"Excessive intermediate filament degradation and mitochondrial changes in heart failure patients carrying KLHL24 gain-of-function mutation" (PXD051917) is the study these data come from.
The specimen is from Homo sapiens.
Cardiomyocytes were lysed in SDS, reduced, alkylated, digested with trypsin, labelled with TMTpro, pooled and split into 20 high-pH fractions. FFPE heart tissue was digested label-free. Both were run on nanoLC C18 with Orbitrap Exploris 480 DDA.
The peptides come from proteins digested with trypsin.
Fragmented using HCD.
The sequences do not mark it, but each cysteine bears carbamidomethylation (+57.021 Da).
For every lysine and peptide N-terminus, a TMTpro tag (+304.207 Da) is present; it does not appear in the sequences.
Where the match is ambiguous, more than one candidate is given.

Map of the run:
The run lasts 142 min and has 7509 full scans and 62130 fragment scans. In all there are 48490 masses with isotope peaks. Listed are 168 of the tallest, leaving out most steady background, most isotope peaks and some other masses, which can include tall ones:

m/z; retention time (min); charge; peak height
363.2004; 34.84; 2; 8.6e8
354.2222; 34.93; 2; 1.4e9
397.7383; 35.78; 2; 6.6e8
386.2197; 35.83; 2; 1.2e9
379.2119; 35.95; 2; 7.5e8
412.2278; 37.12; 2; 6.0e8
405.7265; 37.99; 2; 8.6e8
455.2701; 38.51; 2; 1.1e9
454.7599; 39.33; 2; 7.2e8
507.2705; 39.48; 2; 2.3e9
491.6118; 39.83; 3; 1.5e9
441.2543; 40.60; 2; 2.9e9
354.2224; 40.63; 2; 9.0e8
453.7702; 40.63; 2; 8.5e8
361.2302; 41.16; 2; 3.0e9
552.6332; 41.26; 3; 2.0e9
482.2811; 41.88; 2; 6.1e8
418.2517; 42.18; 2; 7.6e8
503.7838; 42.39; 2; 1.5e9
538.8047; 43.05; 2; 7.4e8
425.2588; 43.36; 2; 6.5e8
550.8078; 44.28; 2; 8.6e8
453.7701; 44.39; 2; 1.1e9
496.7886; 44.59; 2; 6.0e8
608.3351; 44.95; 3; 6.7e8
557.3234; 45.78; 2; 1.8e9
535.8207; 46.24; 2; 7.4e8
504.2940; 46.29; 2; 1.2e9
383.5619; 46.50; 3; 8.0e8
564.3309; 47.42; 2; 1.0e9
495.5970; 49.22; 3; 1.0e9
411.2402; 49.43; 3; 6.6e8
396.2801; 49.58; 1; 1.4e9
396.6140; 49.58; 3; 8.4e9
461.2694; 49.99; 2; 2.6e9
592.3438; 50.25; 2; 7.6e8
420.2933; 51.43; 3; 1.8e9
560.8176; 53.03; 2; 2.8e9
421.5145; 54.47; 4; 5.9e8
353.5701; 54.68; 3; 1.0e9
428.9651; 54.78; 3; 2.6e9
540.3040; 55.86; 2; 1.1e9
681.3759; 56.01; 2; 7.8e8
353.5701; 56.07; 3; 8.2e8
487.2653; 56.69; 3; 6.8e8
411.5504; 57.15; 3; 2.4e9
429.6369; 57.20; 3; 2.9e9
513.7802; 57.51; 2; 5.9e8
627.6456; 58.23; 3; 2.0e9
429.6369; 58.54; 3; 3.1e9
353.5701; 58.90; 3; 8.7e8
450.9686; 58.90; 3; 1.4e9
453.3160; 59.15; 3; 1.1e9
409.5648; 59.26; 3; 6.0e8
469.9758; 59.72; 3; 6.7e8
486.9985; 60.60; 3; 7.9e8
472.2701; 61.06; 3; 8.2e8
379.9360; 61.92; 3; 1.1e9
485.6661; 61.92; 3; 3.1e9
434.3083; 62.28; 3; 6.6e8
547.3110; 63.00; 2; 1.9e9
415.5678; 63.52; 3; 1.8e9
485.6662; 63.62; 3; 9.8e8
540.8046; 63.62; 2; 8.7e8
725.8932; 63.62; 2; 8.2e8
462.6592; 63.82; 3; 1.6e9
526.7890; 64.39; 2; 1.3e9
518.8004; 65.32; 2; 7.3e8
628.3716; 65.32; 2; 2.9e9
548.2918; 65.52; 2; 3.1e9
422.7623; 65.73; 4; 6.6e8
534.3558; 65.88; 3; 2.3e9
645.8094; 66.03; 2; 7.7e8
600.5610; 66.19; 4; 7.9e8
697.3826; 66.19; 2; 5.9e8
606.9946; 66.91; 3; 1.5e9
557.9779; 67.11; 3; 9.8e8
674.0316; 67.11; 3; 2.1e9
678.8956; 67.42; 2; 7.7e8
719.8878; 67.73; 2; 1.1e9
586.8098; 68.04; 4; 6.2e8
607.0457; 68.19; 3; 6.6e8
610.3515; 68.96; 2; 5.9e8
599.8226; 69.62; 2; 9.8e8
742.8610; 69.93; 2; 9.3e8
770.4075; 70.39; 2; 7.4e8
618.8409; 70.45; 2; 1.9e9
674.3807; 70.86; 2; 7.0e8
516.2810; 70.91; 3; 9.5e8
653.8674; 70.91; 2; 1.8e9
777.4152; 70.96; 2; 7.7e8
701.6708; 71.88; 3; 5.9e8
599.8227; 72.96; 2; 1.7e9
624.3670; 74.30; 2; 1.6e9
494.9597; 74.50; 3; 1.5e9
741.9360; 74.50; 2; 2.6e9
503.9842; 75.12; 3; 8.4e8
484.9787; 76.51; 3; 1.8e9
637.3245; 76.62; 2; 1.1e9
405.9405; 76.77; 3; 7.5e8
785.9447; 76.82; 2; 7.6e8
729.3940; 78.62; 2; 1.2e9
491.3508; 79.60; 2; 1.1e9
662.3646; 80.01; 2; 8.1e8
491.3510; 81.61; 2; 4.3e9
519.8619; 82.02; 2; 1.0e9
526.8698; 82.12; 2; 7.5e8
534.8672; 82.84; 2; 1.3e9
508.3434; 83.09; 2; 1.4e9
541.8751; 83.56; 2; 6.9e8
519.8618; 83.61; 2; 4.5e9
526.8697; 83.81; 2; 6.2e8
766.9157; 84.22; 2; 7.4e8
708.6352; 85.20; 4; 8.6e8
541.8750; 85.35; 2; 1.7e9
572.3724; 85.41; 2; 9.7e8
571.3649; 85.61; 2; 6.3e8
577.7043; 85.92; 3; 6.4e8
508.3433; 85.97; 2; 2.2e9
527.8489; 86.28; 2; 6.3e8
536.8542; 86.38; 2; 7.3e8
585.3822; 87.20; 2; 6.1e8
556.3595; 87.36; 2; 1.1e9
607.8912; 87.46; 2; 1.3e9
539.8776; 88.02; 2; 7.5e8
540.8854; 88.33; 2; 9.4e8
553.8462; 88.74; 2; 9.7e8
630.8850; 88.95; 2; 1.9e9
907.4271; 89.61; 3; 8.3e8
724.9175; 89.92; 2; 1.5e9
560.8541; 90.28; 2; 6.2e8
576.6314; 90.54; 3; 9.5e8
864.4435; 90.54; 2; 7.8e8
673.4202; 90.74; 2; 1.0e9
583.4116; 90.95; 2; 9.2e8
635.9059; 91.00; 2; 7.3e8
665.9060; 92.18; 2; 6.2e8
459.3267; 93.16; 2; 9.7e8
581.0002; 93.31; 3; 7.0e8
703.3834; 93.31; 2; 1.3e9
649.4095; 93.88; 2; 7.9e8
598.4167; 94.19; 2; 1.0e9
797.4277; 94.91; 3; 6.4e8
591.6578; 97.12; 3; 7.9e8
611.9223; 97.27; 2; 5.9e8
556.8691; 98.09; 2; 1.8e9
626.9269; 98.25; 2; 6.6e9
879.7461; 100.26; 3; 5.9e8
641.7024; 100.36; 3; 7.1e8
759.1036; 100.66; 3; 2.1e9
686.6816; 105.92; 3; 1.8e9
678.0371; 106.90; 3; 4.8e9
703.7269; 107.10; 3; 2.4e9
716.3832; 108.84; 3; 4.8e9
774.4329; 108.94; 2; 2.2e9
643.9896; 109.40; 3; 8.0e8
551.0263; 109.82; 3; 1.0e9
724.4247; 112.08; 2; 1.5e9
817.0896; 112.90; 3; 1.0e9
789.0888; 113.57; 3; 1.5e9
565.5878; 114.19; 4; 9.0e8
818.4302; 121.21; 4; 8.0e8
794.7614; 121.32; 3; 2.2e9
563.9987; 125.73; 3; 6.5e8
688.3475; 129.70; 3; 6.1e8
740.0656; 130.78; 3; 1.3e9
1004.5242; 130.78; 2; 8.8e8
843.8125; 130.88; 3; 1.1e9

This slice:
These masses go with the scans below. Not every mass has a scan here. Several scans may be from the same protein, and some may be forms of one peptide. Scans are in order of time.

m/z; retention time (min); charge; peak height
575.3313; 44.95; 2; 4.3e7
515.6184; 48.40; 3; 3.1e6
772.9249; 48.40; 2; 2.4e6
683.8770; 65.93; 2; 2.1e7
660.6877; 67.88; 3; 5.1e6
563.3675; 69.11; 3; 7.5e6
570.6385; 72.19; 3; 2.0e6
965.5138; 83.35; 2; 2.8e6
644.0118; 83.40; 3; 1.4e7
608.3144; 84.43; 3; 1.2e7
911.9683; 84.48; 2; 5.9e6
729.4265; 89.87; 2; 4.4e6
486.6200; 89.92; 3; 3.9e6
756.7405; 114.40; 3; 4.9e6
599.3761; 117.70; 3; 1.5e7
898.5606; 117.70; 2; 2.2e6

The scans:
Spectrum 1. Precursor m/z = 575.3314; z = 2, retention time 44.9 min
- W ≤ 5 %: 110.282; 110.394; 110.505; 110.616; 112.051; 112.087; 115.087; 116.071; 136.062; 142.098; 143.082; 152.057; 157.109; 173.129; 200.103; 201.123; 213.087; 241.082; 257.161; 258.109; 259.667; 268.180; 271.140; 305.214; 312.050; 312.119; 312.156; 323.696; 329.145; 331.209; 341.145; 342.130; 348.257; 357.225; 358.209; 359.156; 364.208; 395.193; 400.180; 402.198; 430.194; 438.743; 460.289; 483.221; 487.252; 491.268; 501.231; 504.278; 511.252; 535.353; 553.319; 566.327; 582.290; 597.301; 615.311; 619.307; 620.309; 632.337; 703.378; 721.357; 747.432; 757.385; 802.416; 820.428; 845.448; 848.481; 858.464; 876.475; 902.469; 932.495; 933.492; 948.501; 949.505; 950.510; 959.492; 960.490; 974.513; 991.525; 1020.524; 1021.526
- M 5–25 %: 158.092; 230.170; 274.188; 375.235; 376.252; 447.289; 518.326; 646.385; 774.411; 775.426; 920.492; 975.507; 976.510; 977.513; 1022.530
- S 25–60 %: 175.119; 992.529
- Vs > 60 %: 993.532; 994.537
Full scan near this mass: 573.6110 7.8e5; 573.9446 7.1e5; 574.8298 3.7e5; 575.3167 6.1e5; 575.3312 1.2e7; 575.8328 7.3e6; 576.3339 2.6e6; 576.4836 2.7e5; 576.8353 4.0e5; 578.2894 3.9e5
Match: AAAQETVR
Confidence: very strong, 99%
Other candidates: none
Source protein: (3R)-3-hydroxyacyl-CoA dehydrogenase (HSD17B8, Q92506)
Peaks accounted for:
| m/z | ion |
|---|---|
| 112.087 | imm. R-NH3 |
| 157.109 | y1-H2O |
| 158.092 | y1-NH3 |
| 175.119 | y1 |
| 257.161 | y2-NH3 |
| 271.140 | internal AAQ |
| 274.188 | y2 |
| 305.214 | intact tag |
| 329.145 | internal AQE |
| 341.145 | internal QET-H2O |
| 348.257 | a1 |
| 357.225 | y3-H2O |
| 358.209 | y3-NH3 |
| 359.156 | internal QET |
| 375.235 | y3 |
| 376.252 | b1 |
| 400.180 | internal AAQE |
| 430.194 | internal AQET |
| 447.289 | b2 |
| 487.252 | y4-NH3 |
| 504.278 | y4 |
| 518.326 | b3 |
| 566.327 | precursor-H2O²⁺ |
| 615.311 | y5-NH3 |
| 632.337 | y5 |
| 646.385 | b4 |
| 703.378 | y6 |
| 747.432 | a5 |
| 757.385 | y7-NH3 |
| 774.411 | y7 |
| 775.426 | b5 |
| 848.481 | a6 |
| 858.464 | b6-H2O |
| 876.475 | b6 |

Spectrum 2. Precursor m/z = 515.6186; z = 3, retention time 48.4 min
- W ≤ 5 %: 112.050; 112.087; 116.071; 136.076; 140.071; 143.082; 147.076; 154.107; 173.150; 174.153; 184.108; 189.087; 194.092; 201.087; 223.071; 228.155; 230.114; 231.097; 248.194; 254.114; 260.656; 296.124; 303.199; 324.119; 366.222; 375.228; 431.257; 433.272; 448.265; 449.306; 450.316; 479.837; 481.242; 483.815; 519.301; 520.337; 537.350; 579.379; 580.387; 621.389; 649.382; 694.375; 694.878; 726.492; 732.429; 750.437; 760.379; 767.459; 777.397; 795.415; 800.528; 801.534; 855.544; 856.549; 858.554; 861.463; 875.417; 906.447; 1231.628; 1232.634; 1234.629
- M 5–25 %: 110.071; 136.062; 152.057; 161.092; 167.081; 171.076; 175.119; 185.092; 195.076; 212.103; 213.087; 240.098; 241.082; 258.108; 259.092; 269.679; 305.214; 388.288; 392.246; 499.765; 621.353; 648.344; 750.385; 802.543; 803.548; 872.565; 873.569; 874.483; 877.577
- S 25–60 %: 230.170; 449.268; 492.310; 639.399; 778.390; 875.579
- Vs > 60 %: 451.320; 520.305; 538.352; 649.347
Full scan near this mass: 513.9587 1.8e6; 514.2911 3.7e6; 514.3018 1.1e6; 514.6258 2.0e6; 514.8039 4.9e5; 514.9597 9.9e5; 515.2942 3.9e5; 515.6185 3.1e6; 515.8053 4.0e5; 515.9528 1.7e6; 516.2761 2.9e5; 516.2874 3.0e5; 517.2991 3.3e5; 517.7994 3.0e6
Match: SGAEEQTSK
Confidence: very strong, 99%
Other candidates: none
Source protein: Trans-Golgi network integral membrane protein 2 (TGOLN2, O43493)
Peaks accounted for:
| m/z | ion |
|---|---|
| 161.092 | internal TS-CO |
| 171.076 | internal TS-H2O |
| 189.087 | internal TS |
| 201.087 | internal AE |
| 212.103 | internal QT-H2O |
| 230.114 | internal QT |
| 231.097 | internal EE-CO |
| 240.098 | internal EQ-H2O |
| 241.082 | internal EE-H2O |
| 258.108 | internal EQ |
| 259.092 | internal EE |
| 269.679 | y2²⁺ |
| 305.214 | intact tag |
| 375.228 | y4-H2O²⁺ |
| 392.246 | b1 |
| 431.257 | b2-H2O |
| 449.268 | b2 |
| 451.320 | y1 |
| 492.310 | a3 |
| 520.305 | b3 |
| 520.337 | y2-H2O |
| 538.352 | y2 |
| 621.353 | a4 |
| 621.389 | y3-H2O |
| 639.399 | y3 |
| 649.347 | b4 |
| 750.437 | y4-NH3 |
| 760.379 | b5-H2O |
| 767.459 | y4 |
| 778.390 | b5 |
| 906.447 | b6 |

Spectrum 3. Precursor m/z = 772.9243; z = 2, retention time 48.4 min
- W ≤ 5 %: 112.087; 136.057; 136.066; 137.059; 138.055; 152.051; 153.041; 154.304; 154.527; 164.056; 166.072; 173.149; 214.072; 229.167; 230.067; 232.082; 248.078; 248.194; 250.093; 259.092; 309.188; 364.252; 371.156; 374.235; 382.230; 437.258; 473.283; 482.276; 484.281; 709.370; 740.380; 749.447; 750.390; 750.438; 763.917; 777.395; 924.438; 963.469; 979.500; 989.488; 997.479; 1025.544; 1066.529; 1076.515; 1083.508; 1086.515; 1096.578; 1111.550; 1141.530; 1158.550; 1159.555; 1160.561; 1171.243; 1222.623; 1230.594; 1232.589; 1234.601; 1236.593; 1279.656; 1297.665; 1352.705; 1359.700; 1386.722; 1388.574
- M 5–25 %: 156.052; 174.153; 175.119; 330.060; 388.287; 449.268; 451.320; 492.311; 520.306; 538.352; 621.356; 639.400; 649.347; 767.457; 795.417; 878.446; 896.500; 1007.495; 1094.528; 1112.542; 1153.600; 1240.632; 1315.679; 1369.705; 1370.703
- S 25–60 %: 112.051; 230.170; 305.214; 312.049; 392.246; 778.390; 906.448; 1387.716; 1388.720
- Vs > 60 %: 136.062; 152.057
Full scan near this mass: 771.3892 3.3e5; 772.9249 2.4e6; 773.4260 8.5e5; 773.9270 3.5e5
Same neutral mass as scan 2, in a different charge state and at about the same time. The peaks in common include scan 2's b3, b4, b5, b6, y1, y2, y3 and y4.
Match: SGAEEQTSK
Confidence: very strong, 99%
Other candidates: none
Source protein: Trans-Golgi network integral membrane protein 2 (TGOLN2, O43493)
Peaks accounted for:
| m/z | ion |
|---|---|
| 305.214 | intact tag |
| 364.252 | a1 |
| 392.246 | b1 |
| 449.268 | b2 |
| 451.320 | y1 |
| 492.311 | a3 |
| 520.306 | b3 |
| 538.352 | y2 |
| 621.356 | a4 |
| 639.400 | y3 |
| 649.347 | b4 |
| 749.447 | y4-H2O |
| 750.390 | a5 |
| 750.438 | y4-NH3 |
| 763.917 | precursor-H2O²⁺ |
| 767.457 | y4 |
| 778.390 | b5 |
| 896.500 | y5 |
| 906.448 | b6 |
| 979.500 | a7 |
| 989.488 | b7-H2O |
| 1007.495 | b7 |
| 1025.544 | y6 |
| 1066.529 | a8 |
| 1076.515 | b8-H2O |
| 1094.528 | b8 |
| 1096.578 | y7 |
| 1153.600 | y8 |

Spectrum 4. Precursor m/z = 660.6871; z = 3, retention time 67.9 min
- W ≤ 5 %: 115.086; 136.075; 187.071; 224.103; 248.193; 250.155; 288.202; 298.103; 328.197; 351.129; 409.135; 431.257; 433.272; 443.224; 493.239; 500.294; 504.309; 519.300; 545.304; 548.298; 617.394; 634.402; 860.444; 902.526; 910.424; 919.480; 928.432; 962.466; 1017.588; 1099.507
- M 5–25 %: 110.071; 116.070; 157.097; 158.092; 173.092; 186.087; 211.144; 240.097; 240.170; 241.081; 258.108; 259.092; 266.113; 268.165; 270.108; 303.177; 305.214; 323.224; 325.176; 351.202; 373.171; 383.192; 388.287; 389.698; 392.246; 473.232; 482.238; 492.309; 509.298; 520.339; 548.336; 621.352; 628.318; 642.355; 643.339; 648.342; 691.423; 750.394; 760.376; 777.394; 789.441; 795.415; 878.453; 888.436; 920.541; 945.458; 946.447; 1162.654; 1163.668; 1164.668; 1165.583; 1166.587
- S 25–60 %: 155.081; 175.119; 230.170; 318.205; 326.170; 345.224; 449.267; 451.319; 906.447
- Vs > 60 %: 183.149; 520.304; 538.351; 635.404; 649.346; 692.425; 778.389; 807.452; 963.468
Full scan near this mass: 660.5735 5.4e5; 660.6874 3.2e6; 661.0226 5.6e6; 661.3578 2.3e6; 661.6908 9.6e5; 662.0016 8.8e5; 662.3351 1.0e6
Match: SGAEEQGPIDGPSK
Confidence: very strong, 99%
Other candidates: none
Source protein: Trans-Golgi network integral membrane protein 2 (TGOLN2, O43493)
Peaks accounted for:
| m/z | ion |
|---|---|
| 155.081 | internal GP |
| 158.092 | internal QG-CO |
| 183.149 | internal PI-CO |
| 186.087 | internal QG |
| 211.144 | internal PI |
| 240.097 | internal EQ-H2O |
| 241.081 | internal EE-H2O |
| 258.108 | internal EQ |
| 259.092 | internal EE |
| 268.165 | internal GPI |
| 270.108 | internal DGP |
| 305.214 | intact tag |
| 318.205 | y3²⁺ |
| 326.170 | internal PID |
| 383.192 | internal GPID |
| 392.246 | b1 |
| 431.257 | b2-H2O |
| 449.267 | b2 |
| 451.319 | y1 |
| 492.309 | a3 |
| 500.294 | y7-H2O²⁺ |
| 509.298 | y7²⁺ |
| 520.304 | b3 |
| 520.339 | y2-H2O |
| 538.351 | y2 |
| 617.394 | y3-H2O |
| 621.352 | a4 |
| 635.404 | y3 |
| 649.346 | b4 |
| 692.425 | y4 |
| 750.394 | a5 |
| 760.376 | b5-H2O |
| 778.389 | b5 |
| 789.441 | y5-H2O |
| 807.452 | y5 |
| 878.453 | a6 |
| 888.436 | b6-H2O |
| 902.526 | y6-H2O |
| 906.447 | b6 |
| 920.541 | y6 |
| 945.458 | b7-H2O |
| 946.447 | b7-NH3 |
| 963.468 | b7 |
| 1017.588 | y7 |

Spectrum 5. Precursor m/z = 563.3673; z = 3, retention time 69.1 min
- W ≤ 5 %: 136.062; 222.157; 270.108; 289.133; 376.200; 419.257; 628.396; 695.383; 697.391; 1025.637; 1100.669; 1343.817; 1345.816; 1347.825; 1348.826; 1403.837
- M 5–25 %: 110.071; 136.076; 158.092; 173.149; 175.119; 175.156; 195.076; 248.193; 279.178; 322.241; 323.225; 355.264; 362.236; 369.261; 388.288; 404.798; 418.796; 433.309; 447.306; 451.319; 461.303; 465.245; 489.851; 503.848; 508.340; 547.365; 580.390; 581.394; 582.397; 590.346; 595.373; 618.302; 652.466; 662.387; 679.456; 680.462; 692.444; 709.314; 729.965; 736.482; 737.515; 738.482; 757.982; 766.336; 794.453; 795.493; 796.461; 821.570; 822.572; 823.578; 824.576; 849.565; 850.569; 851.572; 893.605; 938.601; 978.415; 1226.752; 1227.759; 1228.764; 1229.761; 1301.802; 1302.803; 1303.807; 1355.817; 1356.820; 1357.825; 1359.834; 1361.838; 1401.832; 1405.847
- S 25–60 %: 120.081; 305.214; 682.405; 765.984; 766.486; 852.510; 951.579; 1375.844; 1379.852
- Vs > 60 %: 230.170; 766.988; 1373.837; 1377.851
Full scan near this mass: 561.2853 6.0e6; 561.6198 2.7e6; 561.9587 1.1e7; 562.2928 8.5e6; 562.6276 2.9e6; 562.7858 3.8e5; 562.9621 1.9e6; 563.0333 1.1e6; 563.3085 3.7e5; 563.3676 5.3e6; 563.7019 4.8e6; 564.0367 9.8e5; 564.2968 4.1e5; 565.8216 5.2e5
Match: KVGISSGK
Confidence: very strong, 99%
Other candidates: none
Source protein: CCA tRNA nucleotidyltransferase 1, mitochondrial (TRNT1, Q96Q11)
Peaks accounted for:
| m/z | ion |
|---|---|
| 305.214 | intact tag |
| 369.261 | b1²⁺ |
| 418.796 | b2²⁺ |
| 433.309 | y1-H2O |
| 447.306 | b3²⁺ |
| 451.319 | y1 |
| 503.848 | b4²⁺ |
| 508.340 | y2 |
| 547.365 | b5²⁺ |
| 595.373 | y3 |
| 682.405 | y4 |
| 737.515 | b1 |
| 795.493 | y5 |
| 852.510 | y6 |
| 893.605 | b3 |
| 951.579 | y7 |

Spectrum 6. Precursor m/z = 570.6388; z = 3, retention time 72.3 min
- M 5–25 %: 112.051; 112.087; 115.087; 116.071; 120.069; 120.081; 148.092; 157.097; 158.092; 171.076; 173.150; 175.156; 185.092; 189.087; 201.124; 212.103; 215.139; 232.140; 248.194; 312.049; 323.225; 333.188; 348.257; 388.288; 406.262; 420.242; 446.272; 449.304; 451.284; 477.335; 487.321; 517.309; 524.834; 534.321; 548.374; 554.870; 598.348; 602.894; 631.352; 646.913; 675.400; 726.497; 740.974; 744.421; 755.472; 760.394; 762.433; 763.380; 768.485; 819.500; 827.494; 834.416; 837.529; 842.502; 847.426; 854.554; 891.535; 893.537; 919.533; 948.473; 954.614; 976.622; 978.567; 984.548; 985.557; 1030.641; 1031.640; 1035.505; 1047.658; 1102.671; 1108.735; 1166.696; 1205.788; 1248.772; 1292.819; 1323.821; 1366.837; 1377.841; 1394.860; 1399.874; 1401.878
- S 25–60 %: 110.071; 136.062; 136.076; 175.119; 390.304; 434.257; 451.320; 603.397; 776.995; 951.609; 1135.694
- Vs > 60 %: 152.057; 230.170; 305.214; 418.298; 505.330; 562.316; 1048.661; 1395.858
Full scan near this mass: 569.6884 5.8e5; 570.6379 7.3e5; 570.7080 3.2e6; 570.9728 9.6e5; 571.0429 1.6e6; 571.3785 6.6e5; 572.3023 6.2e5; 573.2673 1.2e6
Match: EQLSTSENALTGR
Confidence: very strong, 99%
Other candidates: none
Source protein: Aryl hydrocarbon receptor nuclear translocator (ARNT, P27540)
Peaks accounted for:
| m/z | ion |
|---|---|
| 112.087 | imm. R-NH3 |
| 158.092 | y1-NH3 |
| 175.119 | y1 |
| 232.140 | y2 |
| 305.214 | intact tag |
| 333.188 | y3 |
| 406.262 | a1 |
| 434.257 | b1 |
| 446.272 | y4 |
| 517.309 | y5 |
| 534.321 | a2 |
| 562.316 | b2 |
| 631.352 | y6 |
| 675.400 | b3 |
| 744.421 | b4-H2O |
| 760.394 | y7 |
| 762.433 | b4 |
| 847.426 | y8 |
| 948.473 | y9 |
| 1035.505 | y10 |
Likely co-fragmented peptide: LSPPQKK, 3+, precursor 570.71. Ions: y1 451.320, b2 505.330, b5 827.494, y4 1108.735, y5 1205.788, y6 1292.819

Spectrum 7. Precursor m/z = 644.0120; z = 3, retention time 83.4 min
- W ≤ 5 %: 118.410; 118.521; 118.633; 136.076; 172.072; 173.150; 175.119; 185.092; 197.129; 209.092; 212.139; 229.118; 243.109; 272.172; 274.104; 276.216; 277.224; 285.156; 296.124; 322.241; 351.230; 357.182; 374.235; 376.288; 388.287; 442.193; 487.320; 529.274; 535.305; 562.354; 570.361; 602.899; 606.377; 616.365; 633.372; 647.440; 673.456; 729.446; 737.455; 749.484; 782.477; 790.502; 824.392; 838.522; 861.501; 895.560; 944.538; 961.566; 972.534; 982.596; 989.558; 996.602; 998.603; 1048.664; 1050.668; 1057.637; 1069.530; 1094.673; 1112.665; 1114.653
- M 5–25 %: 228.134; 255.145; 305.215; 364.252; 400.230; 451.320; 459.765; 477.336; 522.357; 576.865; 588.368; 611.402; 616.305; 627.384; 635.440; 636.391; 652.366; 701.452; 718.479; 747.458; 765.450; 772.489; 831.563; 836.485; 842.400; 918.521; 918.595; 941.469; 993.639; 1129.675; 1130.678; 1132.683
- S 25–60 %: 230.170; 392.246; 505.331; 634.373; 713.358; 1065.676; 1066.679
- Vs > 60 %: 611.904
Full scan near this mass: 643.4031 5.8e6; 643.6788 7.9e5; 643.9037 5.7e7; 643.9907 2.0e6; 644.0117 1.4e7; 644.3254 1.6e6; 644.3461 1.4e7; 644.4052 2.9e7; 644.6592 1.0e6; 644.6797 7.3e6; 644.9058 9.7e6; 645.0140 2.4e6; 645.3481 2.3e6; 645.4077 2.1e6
Match: SLELNGAVEPSEGAPR
Confidence: very strong, 99%
Other candidates: none
Source protein: Striatin-4 (STRN4, Q9NRL3)
Peaks accounted for:
| m/z | ion |
|---|---|
| 175.119 | y1 |
| 228.134 | internal GAV |
| 243.109 | internal NGA |
| 255.145 | y2-NH3 |
| 272.172 | y2 |
| 274.104 | internal SEG |
| 285.156 | internal LNG |
| 305.215 | intact tag |
| 357.182 | y7²⁺ |
| 364.252 | a1 |
| 392.246 | b1 |
| 400.230 | y4 |
| 442.193 | internal PSEGA |
| 477.336 | a2 |
| 487.320 | b2-H2O |
| 505.331 | b2 |
| 529.274 | y5 |
| 606.377 | a3 |
| 616.305 | y6 |
| 616.365 | b3-H2O |
| 634.373 | b3 |
| 713.358 | y7 |
| 729.446 | b4-H2O |
| 747.458 | b4 |
| 824.392 | y8-H2O |
| 842.400 | y8 |
| 861.501 | b5 |
| 918.521 | b6 |
| 941.469 | y9 |
| 961.566 | a7 |
| 972.534 | b7-NH3 |
| 989.558 | b7 |
| 1069.530 | y11 |

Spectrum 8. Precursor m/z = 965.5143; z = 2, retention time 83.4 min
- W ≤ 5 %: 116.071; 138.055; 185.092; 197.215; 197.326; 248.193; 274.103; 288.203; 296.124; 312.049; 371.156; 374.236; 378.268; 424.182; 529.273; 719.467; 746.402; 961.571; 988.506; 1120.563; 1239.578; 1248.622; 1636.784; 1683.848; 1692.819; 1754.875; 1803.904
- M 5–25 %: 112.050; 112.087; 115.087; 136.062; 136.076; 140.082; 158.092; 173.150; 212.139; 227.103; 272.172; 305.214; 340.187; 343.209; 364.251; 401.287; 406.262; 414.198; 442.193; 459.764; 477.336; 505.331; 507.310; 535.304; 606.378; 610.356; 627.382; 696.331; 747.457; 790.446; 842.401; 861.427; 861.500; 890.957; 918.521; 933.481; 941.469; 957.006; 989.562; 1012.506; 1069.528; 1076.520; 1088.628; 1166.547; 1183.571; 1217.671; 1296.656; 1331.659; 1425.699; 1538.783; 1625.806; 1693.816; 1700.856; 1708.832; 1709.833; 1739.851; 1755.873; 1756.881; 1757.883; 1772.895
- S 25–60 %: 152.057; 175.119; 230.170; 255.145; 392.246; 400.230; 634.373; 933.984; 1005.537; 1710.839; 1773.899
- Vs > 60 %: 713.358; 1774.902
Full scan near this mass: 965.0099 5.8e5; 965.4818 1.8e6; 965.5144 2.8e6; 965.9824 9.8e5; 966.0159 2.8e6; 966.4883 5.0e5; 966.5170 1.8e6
The same neutral mass as scan 7, in a different charge state and at about the same time. The peaks in common include scan 7's y1, y2, y4, y5, y7, y8, y9 and y11.
Match: SLELNGAVEPSEGAPR
Confidence: very strong, 99%
Other candidates: none
Source protein: Striatin-4 (STRN4, Q9NRL3)
Peaks accounted for:
| m/z | ion |
|---|---|
| 112.087 | imm. R-NH3 |
| 158.092 | y1-NH3 |
| 175.119 | y1 |
| 185.092 | internal PS |
| 227.103 | internal EP |
| 255.145 | y2-NH3 |
| 272.172 | y2 |
| 274.103 | internal SEG |
| 305.214 | intact tag |
| 343.209 | y3 |
| 364.251 | a1 |
| 371.156 | internal PSEG |
| 392.246 | b1 |
| 400.230 | y4 |
| 414.198 | internal ELNG |
| 442.193 | internal PSEGA |
| 477.336 | a2 |
| 505.331 | b2 |
| 529.273 | y5 |
| 606.378 | a3 |
| 634.373 | b3 |
| 696.331 | y7-NH3 |
| 713.358 | y7 |
| 719.467 | a4 |
| 747.457 | b4 |
| 842.401 | y8 |
| 861.500 | b5 |
| 918.521 | b6 |
| 941.469 | y9 |
| 957.006 | precursor-NH3²⁺ |
| 989.562 | b7 |
| 1012.506 | y10 |
| 1069.528 | y11 |
| 1088.628 | b8 |
| 1166.547 | y12-NH3 |
| 1183.571 | y12 |
| 1217.671 | b9 |
| 1296.656 | y13 |
| 1425.699 | y14 |
| 1538.783 | y15 |

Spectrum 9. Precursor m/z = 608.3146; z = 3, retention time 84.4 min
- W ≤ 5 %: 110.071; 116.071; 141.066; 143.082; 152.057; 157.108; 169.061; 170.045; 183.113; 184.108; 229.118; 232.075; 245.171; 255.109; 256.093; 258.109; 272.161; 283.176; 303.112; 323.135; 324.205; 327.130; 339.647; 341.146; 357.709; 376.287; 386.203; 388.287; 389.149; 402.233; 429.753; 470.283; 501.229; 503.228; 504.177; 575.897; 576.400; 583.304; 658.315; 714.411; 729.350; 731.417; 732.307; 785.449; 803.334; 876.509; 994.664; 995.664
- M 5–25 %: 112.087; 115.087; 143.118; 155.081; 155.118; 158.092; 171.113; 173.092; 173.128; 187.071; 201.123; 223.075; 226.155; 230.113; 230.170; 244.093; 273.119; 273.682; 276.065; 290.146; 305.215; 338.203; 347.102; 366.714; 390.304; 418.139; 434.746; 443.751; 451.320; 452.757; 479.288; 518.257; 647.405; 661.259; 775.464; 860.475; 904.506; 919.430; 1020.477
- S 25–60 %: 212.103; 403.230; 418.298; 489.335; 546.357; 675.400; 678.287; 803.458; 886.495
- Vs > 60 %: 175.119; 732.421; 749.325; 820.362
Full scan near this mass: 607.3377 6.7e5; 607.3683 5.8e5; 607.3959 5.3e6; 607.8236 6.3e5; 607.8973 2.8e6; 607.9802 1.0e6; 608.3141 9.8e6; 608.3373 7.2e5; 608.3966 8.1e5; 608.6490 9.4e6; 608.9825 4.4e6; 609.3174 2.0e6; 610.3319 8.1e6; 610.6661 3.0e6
Match: LAGEGATVAACDLDR
Confidence: very strong, 99%
Other candidates: none
Source protein: (3R)-3-hydroxyacyl-CoA dehydrogenase (HSD17B8, Q92506)
Peaks accounted for:
| m/z | ion |
|---|---|
| 112.087 | imm. R-NH3 |
| 115.087 | internal AA-CO |
| 143.082 | internal AA |
| 143.118 | internal VA-CO |
| 155.081 | internal AT-H2O |
| 157.108 | y1-H2O |
| 158.092 | y1-NH3 |
| 169.061 | internal GE-H2O |
| 171.113 | internal VA |
| 173.092 | internal AT |
| 173.128 | internal TV-CO |
| 175.119 | y1 |
| 183.113 | internal TV-H2O |
| 187.071 | internal GE |
| 201.123 | internal TV |
| 212.103 | internal GAT-H2O |
| 229.118 | internal DL |
| 230.113 | internal GAT |
| 232.075 | internal AC |
| 244.093 | internal GEG |
| 258.109 | internal AGE |
| 272.161 | internal ATV |
| 273.119 | y2-NH3 |
| 276.065 | internal CD |
| 290.146 | y2 |
| 303.112 | internal AAC |
| 305.215 | intact tag |
| 339.647 | y5²⁺ |
| 347.102 | internal ACD |
| 386.203 | y3-NH3 |
| 389.149 | internal CDL |
| 390.304 | a1 |
| 403.230 | y3 |
| 418.139 | internal AACD |
| 418.298 | b1 |
| 489.335 | b2 |
| 501.229 | y4-NH3 |
| 504.177 | internal CDLD |
| 518.257 | y4 |
| 546.357 | b3 |
| 647.405 | a4 |
| 661.259 | y5-NH3 |
| 675.400 | b4 |
| 678.287 | y5 |
| 714.411 | b5-H2O |
| 732.421 | b5 |
| 749.325 | y6 |
| 775.464 | a6 |
| 785.449 | b6-H2O |
| 803.334 | y7-NH3 |
| 803.458 | b6 |
| 820.362 | y7 |
| 876.509 | a7 |
| 886.495 | b7-H2O |
| 904.506 | b7 |
| 919.430 | y8 |
| 1020.477 | y9 |

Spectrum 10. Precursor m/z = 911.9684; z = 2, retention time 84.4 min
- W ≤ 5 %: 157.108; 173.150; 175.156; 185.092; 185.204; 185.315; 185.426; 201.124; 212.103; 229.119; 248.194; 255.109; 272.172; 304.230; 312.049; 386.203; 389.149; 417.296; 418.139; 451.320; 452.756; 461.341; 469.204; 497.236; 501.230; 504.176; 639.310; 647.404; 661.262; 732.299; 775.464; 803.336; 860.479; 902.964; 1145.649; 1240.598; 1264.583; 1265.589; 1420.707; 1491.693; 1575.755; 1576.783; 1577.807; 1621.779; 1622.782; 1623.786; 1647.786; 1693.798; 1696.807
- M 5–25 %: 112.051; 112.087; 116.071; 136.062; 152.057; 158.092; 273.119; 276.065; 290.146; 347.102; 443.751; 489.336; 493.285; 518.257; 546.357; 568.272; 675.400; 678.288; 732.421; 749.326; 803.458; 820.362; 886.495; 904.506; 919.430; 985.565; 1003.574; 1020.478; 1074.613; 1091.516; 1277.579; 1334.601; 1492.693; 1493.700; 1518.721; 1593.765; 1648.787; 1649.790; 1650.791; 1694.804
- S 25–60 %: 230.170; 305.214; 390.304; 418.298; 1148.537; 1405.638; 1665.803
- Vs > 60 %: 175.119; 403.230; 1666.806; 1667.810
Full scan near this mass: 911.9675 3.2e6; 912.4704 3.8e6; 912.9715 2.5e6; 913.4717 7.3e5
Same neutral mass as scan 9, in a different charge state and at about the same time. The peaks in common include scan 9's y2, y3, y4, y5, y6, y7, y8 and y9.
Match: LAGEGATVAACDLDR
Confidence: very strong, 99%
Other candidates: none
Source protein: (3R)-3-hydroxyacyl-CoA dehydrogenase (HSD17B8, Q92506)
Peaks accounted for:
| m/z | ion |
|---|---|
| 112.087 | imm. R-NH3 |
| 157.108 | y1-H2O |
| 158.092 | y1-NH3 |
| 175.119 | y1 |
| 201.124 | internal TV |
| 229.119 | internal DL |
| 273.119 | y2-NH3 |
| 276.065 | internal CD |
| 290.146 | y2 |
| 305.214 | intact tag |
| 347.102 | internal ACD |
| 386.203 | y3-NH3 |
| 389.149 | internal CDL |
| 390.304 | a1 |
| 403.230 | y3 |
| 418.139 | internal AACD |
| 418.298 | b1 |
| 461.341 | a2 |
| 489.336 | b2 |
| 501.230 | y4-NH3 |
| 504.176 | internal CDLD |
| 518.257 | y4 |
| 546.357 | b3 |
| 647.404 | a4 |
| 661.262 | y5-NH3 |
| 675.400 | b4 |
| 678.288 | y5 |
| 732.299 | y6-NH3 |
| 732.421 | b5 |
| 749.326 | y6 |
| 775.464 | a6 |
| 803.336 | y7-NH3 |
| 803.458 | b6 |
| 820.362 | y7 |
| 886.495 | b7-H2O |
| 902.964 | precursor-H2O²⁺ |
| 904.506 | b7 |
| 919.430 | y8 |
| 985.565 | b8-H2O |
| 1003.574 | b8 |
| 1020.478 | y9 |
| 1074.613 | b9 |
| 1091.516 | y10 |
| 1145.649 | b10 |
| 1148.537 | y11 |
| 1277.579 | y12 |
| 1334.601 | y13 |
| 1405.638 | y14 |
| 1420.707 | b12 |

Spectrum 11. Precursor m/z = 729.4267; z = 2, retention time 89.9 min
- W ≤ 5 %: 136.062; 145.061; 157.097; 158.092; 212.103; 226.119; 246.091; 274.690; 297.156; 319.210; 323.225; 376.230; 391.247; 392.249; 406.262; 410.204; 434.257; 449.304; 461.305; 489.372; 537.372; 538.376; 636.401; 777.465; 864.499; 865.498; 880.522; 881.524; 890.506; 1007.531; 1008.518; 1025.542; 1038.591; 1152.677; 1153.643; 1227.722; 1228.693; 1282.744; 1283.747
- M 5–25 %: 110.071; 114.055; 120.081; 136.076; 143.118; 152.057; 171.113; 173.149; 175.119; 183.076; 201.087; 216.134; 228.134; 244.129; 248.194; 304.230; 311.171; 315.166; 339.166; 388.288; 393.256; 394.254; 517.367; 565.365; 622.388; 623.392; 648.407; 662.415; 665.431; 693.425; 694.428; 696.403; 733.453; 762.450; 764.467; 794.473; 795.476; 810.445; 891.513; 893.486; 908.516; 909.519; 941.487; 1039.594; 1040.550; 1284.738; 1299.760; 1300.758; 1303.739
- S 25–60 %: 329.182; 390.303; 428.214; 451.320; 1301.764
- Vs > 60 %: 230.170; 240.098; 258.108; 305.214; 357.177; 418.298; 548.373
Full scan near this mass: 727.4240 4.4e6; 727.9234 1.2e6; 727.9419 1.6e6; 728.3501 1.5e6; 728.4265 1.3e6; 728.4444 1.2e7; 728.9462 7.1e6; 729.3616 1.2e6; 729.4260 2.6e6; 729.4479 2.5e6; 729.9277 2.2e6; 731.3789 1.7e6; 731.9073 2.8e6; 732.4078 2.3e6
Match: IVMNMNK
Confidence: very strong, 99%
Other candidates: none
Source protein: Very-long-chain 3-oxoacyl-CoA reductase (HSD17B12, Q53GQ0)
Peaks accounted for:
| m/z | ion |
|---|---|
| 305.214 | intact tag |
| 390.303 | a1 |
| 418.298 | b1 |
| 451.320 | y1 |
| 489.372 | a2 |
| 517.367 | b2 |
| 565.365 | y2 |
| 648.407 | b3 |
| 696.403 | y3 |
| 762.450 | b4 |
| 810.445 | y4 |
| 865.498 | a5 |
| 893.486 | b5 |
| 941.487 | y5 |
| 1007.531 | b6 |
| 1040.550 | y6 |
Likely co-fragmented peptide: LFGATNPK, 2+, precursor 728.45. Ions: y2 548.373, b3 622.388, y3 662.415, b4 693.425, b5 794.473, b6 908.516, y7 1038.591

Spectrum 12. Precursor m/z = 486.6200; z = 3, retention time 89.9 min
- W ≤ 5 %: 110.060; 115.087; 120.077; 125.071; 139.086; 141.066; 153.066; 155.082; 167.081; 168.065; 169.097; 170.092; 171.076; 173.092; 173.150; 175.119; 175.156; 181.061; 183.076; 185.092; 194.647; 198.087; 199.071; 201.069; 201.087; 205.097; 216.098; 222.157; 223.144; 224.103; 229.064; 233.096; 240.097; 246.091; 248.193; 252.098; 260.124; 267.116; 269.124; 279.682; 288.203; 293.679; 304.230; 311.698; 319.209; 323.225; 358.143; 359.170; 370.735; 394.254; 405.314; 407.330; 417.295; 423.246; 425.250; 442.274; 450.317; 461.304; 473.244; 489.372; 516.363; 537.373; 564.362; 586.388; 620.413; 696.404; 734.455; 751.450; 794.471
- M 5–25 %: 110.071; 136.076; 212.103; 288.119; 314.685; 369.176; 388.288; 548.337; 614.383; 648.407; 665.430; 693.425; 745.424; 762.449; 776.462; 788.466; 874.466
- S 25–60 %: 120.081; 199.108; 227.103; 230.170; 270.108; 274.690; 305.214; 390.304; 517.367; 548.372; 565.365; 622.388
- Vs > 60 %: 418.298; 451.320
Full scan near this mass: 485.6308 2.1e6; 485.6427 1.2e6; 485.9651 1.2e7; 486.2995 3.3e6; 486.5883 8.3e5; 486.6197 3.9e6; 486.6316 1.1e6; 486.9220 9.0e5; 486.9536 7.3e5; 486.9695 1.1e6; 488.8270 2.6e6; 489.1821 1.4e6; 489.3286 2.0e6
Same neutral mass as scan 11, at another charge and at about the same time. The peaks in common include scan 11's b1, b2, b3, b4, y1, y2 and y3.
Match: IVMNMNK
Confidence: very strong, 98%
Other candidates: none
Source protein: Very-long-chain 3-oxoacyl-CoA reductase (HSD17B12, Q53GQ0)
Peaks accounted for:
| m/z | ion |
|---|---|
| 305.214 | intact tag |
| 390.304 | a1 |
| 418.298 | b1 |
| 451.320 | y1 |
| 489.372 | a2 |
| 517.367 | b2 |
| 548.337 | y2-NH3 |
| 565.365 | y2 |
| 620.413 | a3 |
| 648.407 | b3 |
| 696.404 | y3 |
| 734.455 | a4 |
| 745.424 | b4-NH3 |
| 762.449 | b4 |

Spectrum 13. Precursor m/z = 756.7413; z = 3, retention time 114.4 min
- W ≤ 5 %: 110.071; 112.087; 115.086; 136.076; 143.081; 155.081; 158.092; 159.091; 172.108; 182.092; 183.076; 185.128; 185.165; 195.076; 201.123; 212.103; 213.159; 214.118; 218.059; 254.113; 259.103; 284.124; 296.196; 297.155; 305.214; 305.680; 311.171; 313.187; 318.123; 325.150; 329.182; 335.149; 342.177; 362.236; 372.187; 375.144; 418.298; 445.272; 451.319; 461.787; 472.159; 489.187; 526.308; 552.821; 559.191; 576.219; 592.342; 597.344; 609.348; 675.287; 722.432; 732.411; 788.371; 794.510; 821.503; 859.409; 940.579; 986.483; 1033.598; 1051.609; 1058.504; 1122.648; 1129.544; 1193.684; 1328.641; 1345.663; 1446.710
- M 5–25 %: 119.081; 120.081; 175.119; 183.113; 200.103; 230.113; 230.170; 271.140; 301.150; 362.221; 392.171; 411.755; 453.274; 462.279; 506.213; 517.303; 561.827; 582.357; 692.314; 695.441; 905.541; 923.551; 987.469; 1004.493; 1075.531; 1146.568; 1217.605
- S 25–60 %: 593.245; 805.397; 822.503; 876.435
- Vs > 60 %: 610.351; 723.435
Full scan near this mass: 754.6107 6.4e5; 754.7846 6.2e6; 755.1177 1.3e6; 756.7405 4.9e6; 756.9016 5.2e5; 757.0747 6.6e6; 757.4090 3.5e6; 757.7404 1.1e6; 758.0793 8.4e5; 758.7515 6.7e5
Match: GTFLVTQAAAQALVSNGCR
Confidence: very strong, 99%
Other candidates: none
Source protein: (3R)-3-hydroxyacyl-CoA dehydrogenase (HSD17B8, Q92506)
Peaks accounted for:
| m/z | ion |
|---|---|
| 112.087 | imm. R-NH3 |
| 115.086 | internal AA-CO |
| 120.081 | imm. F |
| 143.081 | internal AA |
| 158.092 | y1-NH3 |
| 172.108 | internal QA-CO |
| 175.119 | y1 |
| 183.113 | internal VT-H2O |
| 185.128 | internal AL |
| 185.165 | internal LV-CO |
| 200.103 | internal QA |
| 201.123 | internal VT |
| 212.103 | internal TQ-H2O |
| 213.159 | internal LV |
| 214.118 | internal AAA |
| 218.059 | internal GC |
| 230.113 | internal TQ |
| 259.103 | internal SNG |
| 271.140 | internal QAA |
| 301.150 | internal TQA |
| 305.214 | intact tag |
| 311.171 | internal VTQ-H2O |
| 313.187 | internal QAL |
| 318.123 | y2-NH3 |
| 329.182 | internal VTQ |
| 335.149 | y2 |
| 342.177 | internal QAAA |
| 362.236 | b1 |
| 372.187 | internal TQAA |
| 375.144 | y3-NH3 |
| 392.171 | y3 |
| 445.272 | b2-H2O |
| 489.187 | y4-NH3 |
| 506.213 | y4 |
| 576.219 | y5-NH3 |
| 582.357 | a3 |
| 592.342 | b3-H2O |
| 593.245 | y5 |
| 610.351 | b3 |
| 675.287 | y6-NH3 |
| 692.314 | y6 |
| 695.441 | a4 |
| 723.435 | b4 |
| 788.371 | y7-NH3 |
| 794.510 | a5 |
| 805.397 | y7 |
| 822.503 | b5 |
| 859.409 | y8-NH3 |
| 876.435 | y8 |
| 905.541 | b6-H2O |
| 923.551 | b6 |
| 986.483 | y9-H2O |
| 987.469 | y9-NH3 |
| 1004.493 | y9 |
| 1033.598 | b7-H2O |
| 1051.609 | b7 |
| 1058.504 | y10-NH3 |
| 1075.531 | y10 |
| 1122.648 | b8 |
| 1129.544 | y11-NH3 |
| 1146.568 | y11 |
| 1193.684 | b9 |
| 1217.605 | y12 |
| 1328.641 | y13-NH3 |
| 1345.663 | y13 |
| 1446.710 | y14 |

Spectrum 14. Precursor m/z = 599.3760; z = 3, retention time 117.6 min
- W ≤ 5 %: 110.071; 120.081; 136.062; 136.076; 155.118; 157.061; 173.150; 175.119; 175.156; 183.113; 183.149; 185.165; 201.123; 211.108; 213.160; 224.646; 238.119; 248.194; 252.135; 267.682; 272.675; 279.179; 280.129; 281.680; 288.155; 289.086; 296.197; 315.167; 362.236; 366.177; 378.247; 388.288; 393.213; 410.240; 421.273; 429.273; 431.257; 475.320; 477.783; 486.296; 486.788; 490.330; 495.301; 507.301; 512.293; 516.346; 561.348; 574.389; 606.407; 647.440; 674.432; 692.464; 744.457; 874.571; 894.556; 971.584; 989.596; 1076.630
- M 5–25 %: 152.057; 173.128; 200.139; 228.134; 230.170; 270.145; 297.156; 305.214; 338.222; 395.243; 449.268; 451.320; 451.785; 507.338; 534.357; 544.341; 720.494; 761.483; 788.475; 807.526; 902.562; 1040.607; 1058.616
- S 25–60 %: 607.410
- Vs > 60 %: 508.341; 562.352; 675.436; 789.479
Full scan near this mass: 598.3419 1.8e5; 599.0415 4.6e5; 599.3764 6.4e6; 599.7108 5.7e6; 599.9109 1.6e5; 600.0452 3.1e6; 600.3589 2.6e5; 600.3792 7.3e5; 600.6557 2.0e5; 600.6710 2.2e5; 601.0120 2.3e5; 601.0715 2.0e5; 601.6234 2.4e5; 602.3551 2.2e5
Match: GSIINISSIVGK
Confidence: very strong, 99%
Other candidates: none
Source protein: (3R)-3-hydroxyacyl-CoA dehydrogenase (HSD17B8, Q92506)
Peaks accounted for:
| m/z | ion |
|---|---|
| 173.128 | internal SI-CO |
| 183.113 | internal SI-H2O |
| 185.165 | internal IV-CO |
| 200.139 | internal IN-CO |
| 201.123 | internal SI |
| 213.160 | internal IV |
| 228.134 | internal IN |
| 270.145 | internal ISS-H2O |
| 288.155 | internal ISS |
| 297.156 | internal NIS-H2O |
| 305.214 | intact tag |
| 315.167 | internal NIS |
| 362.236 | b1 |
| 421.273 | a2 |
| 431.257 | b2-H2O |
| 449.268 | b2 |
| 451.320 | y1 |
| 490.330 | y2-H2O |
| 508.341 | y2 |
| 534.357 | a3 |
| 544.341 | b3-H2O |
| 561.348 | y8²⁺ |
| 562.352 | b3 |
| 607.410 | y3 |
| 647.440 | a4 |
| 674.432 | y10²⁺ |
| 675.436 | b4 |
| 720.494 | y4 |
| 761.483 | a5 |
| 789.479 | b5 |
| 807.526 | y5 |
| 874.571 | a6 |
| 894.556 | y6 |
| 902.562 | b6 |
| 971.584 | b7-H2O |
| 989.596 | b7 |
| 1058.616 | b8-H2O |
| 1076.630 | b8 |

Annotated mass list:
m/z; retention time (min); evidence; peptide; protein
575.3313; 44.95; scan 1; AAAQETVR; HSD17B8
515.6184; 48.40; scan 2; SGAEEQTSK; TGOLN2
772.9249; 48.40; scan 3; SGAEEQTSK; TGOLN2
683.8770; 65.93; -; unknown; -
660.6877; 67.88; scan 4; SGAEEQGPIDGPSK; TGOLN2
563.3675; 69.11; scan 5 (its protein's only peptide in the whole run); KVGISSGK; TRNT1 (rests on one peptide)
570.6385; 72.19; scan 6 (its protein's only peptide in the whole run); EQLSTSENALTGR; ARNT (rests on one peptide)
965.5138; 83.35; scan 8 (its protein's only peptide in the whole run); SLELNGAVEPSEGAPR; STRN4 (rests on one peptide)
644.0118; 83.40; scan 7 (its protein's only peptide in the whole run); SLELNGAVEPSEGAPR; STRN4 (rests on one peptide)
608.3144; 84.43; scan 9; LAGEGATVAACDLDR; HSD17B8
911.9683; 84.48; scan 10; LAGEGATVAACDLDR; HSD17B8
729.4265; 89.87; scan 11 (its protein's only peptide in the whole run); IVMNMNK; HSD17B12 (rests on one peptide)
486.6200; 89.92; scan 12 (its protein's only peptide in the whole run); IVMNMNK; HSD17B12 (rests on one peptide)
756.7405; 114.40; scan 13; GTFLVTQAAAQALVSNGCR; HSD17B8
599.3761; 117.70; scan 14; GSIINISSIVGK; HSD17B8
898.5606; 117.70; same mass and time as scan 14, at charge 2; GSIINISSIVGK; HSD17B8

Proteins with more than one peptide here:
- Scans 1, 9, 10, 13 and 14: 4 peptides of (3R)-3-hydroxyacyl-CoA dehydrogenase (HSD17B8, Q92506). These scans cover residues 31-53 and 130-160 of its 261 residues.
- Scans 2, 3 and 4: 2 peptides of Trans-Golgi network integral membrane protein 2 (TGOLN2, O43493). These scans cover residues 224-246 of its 437 residues.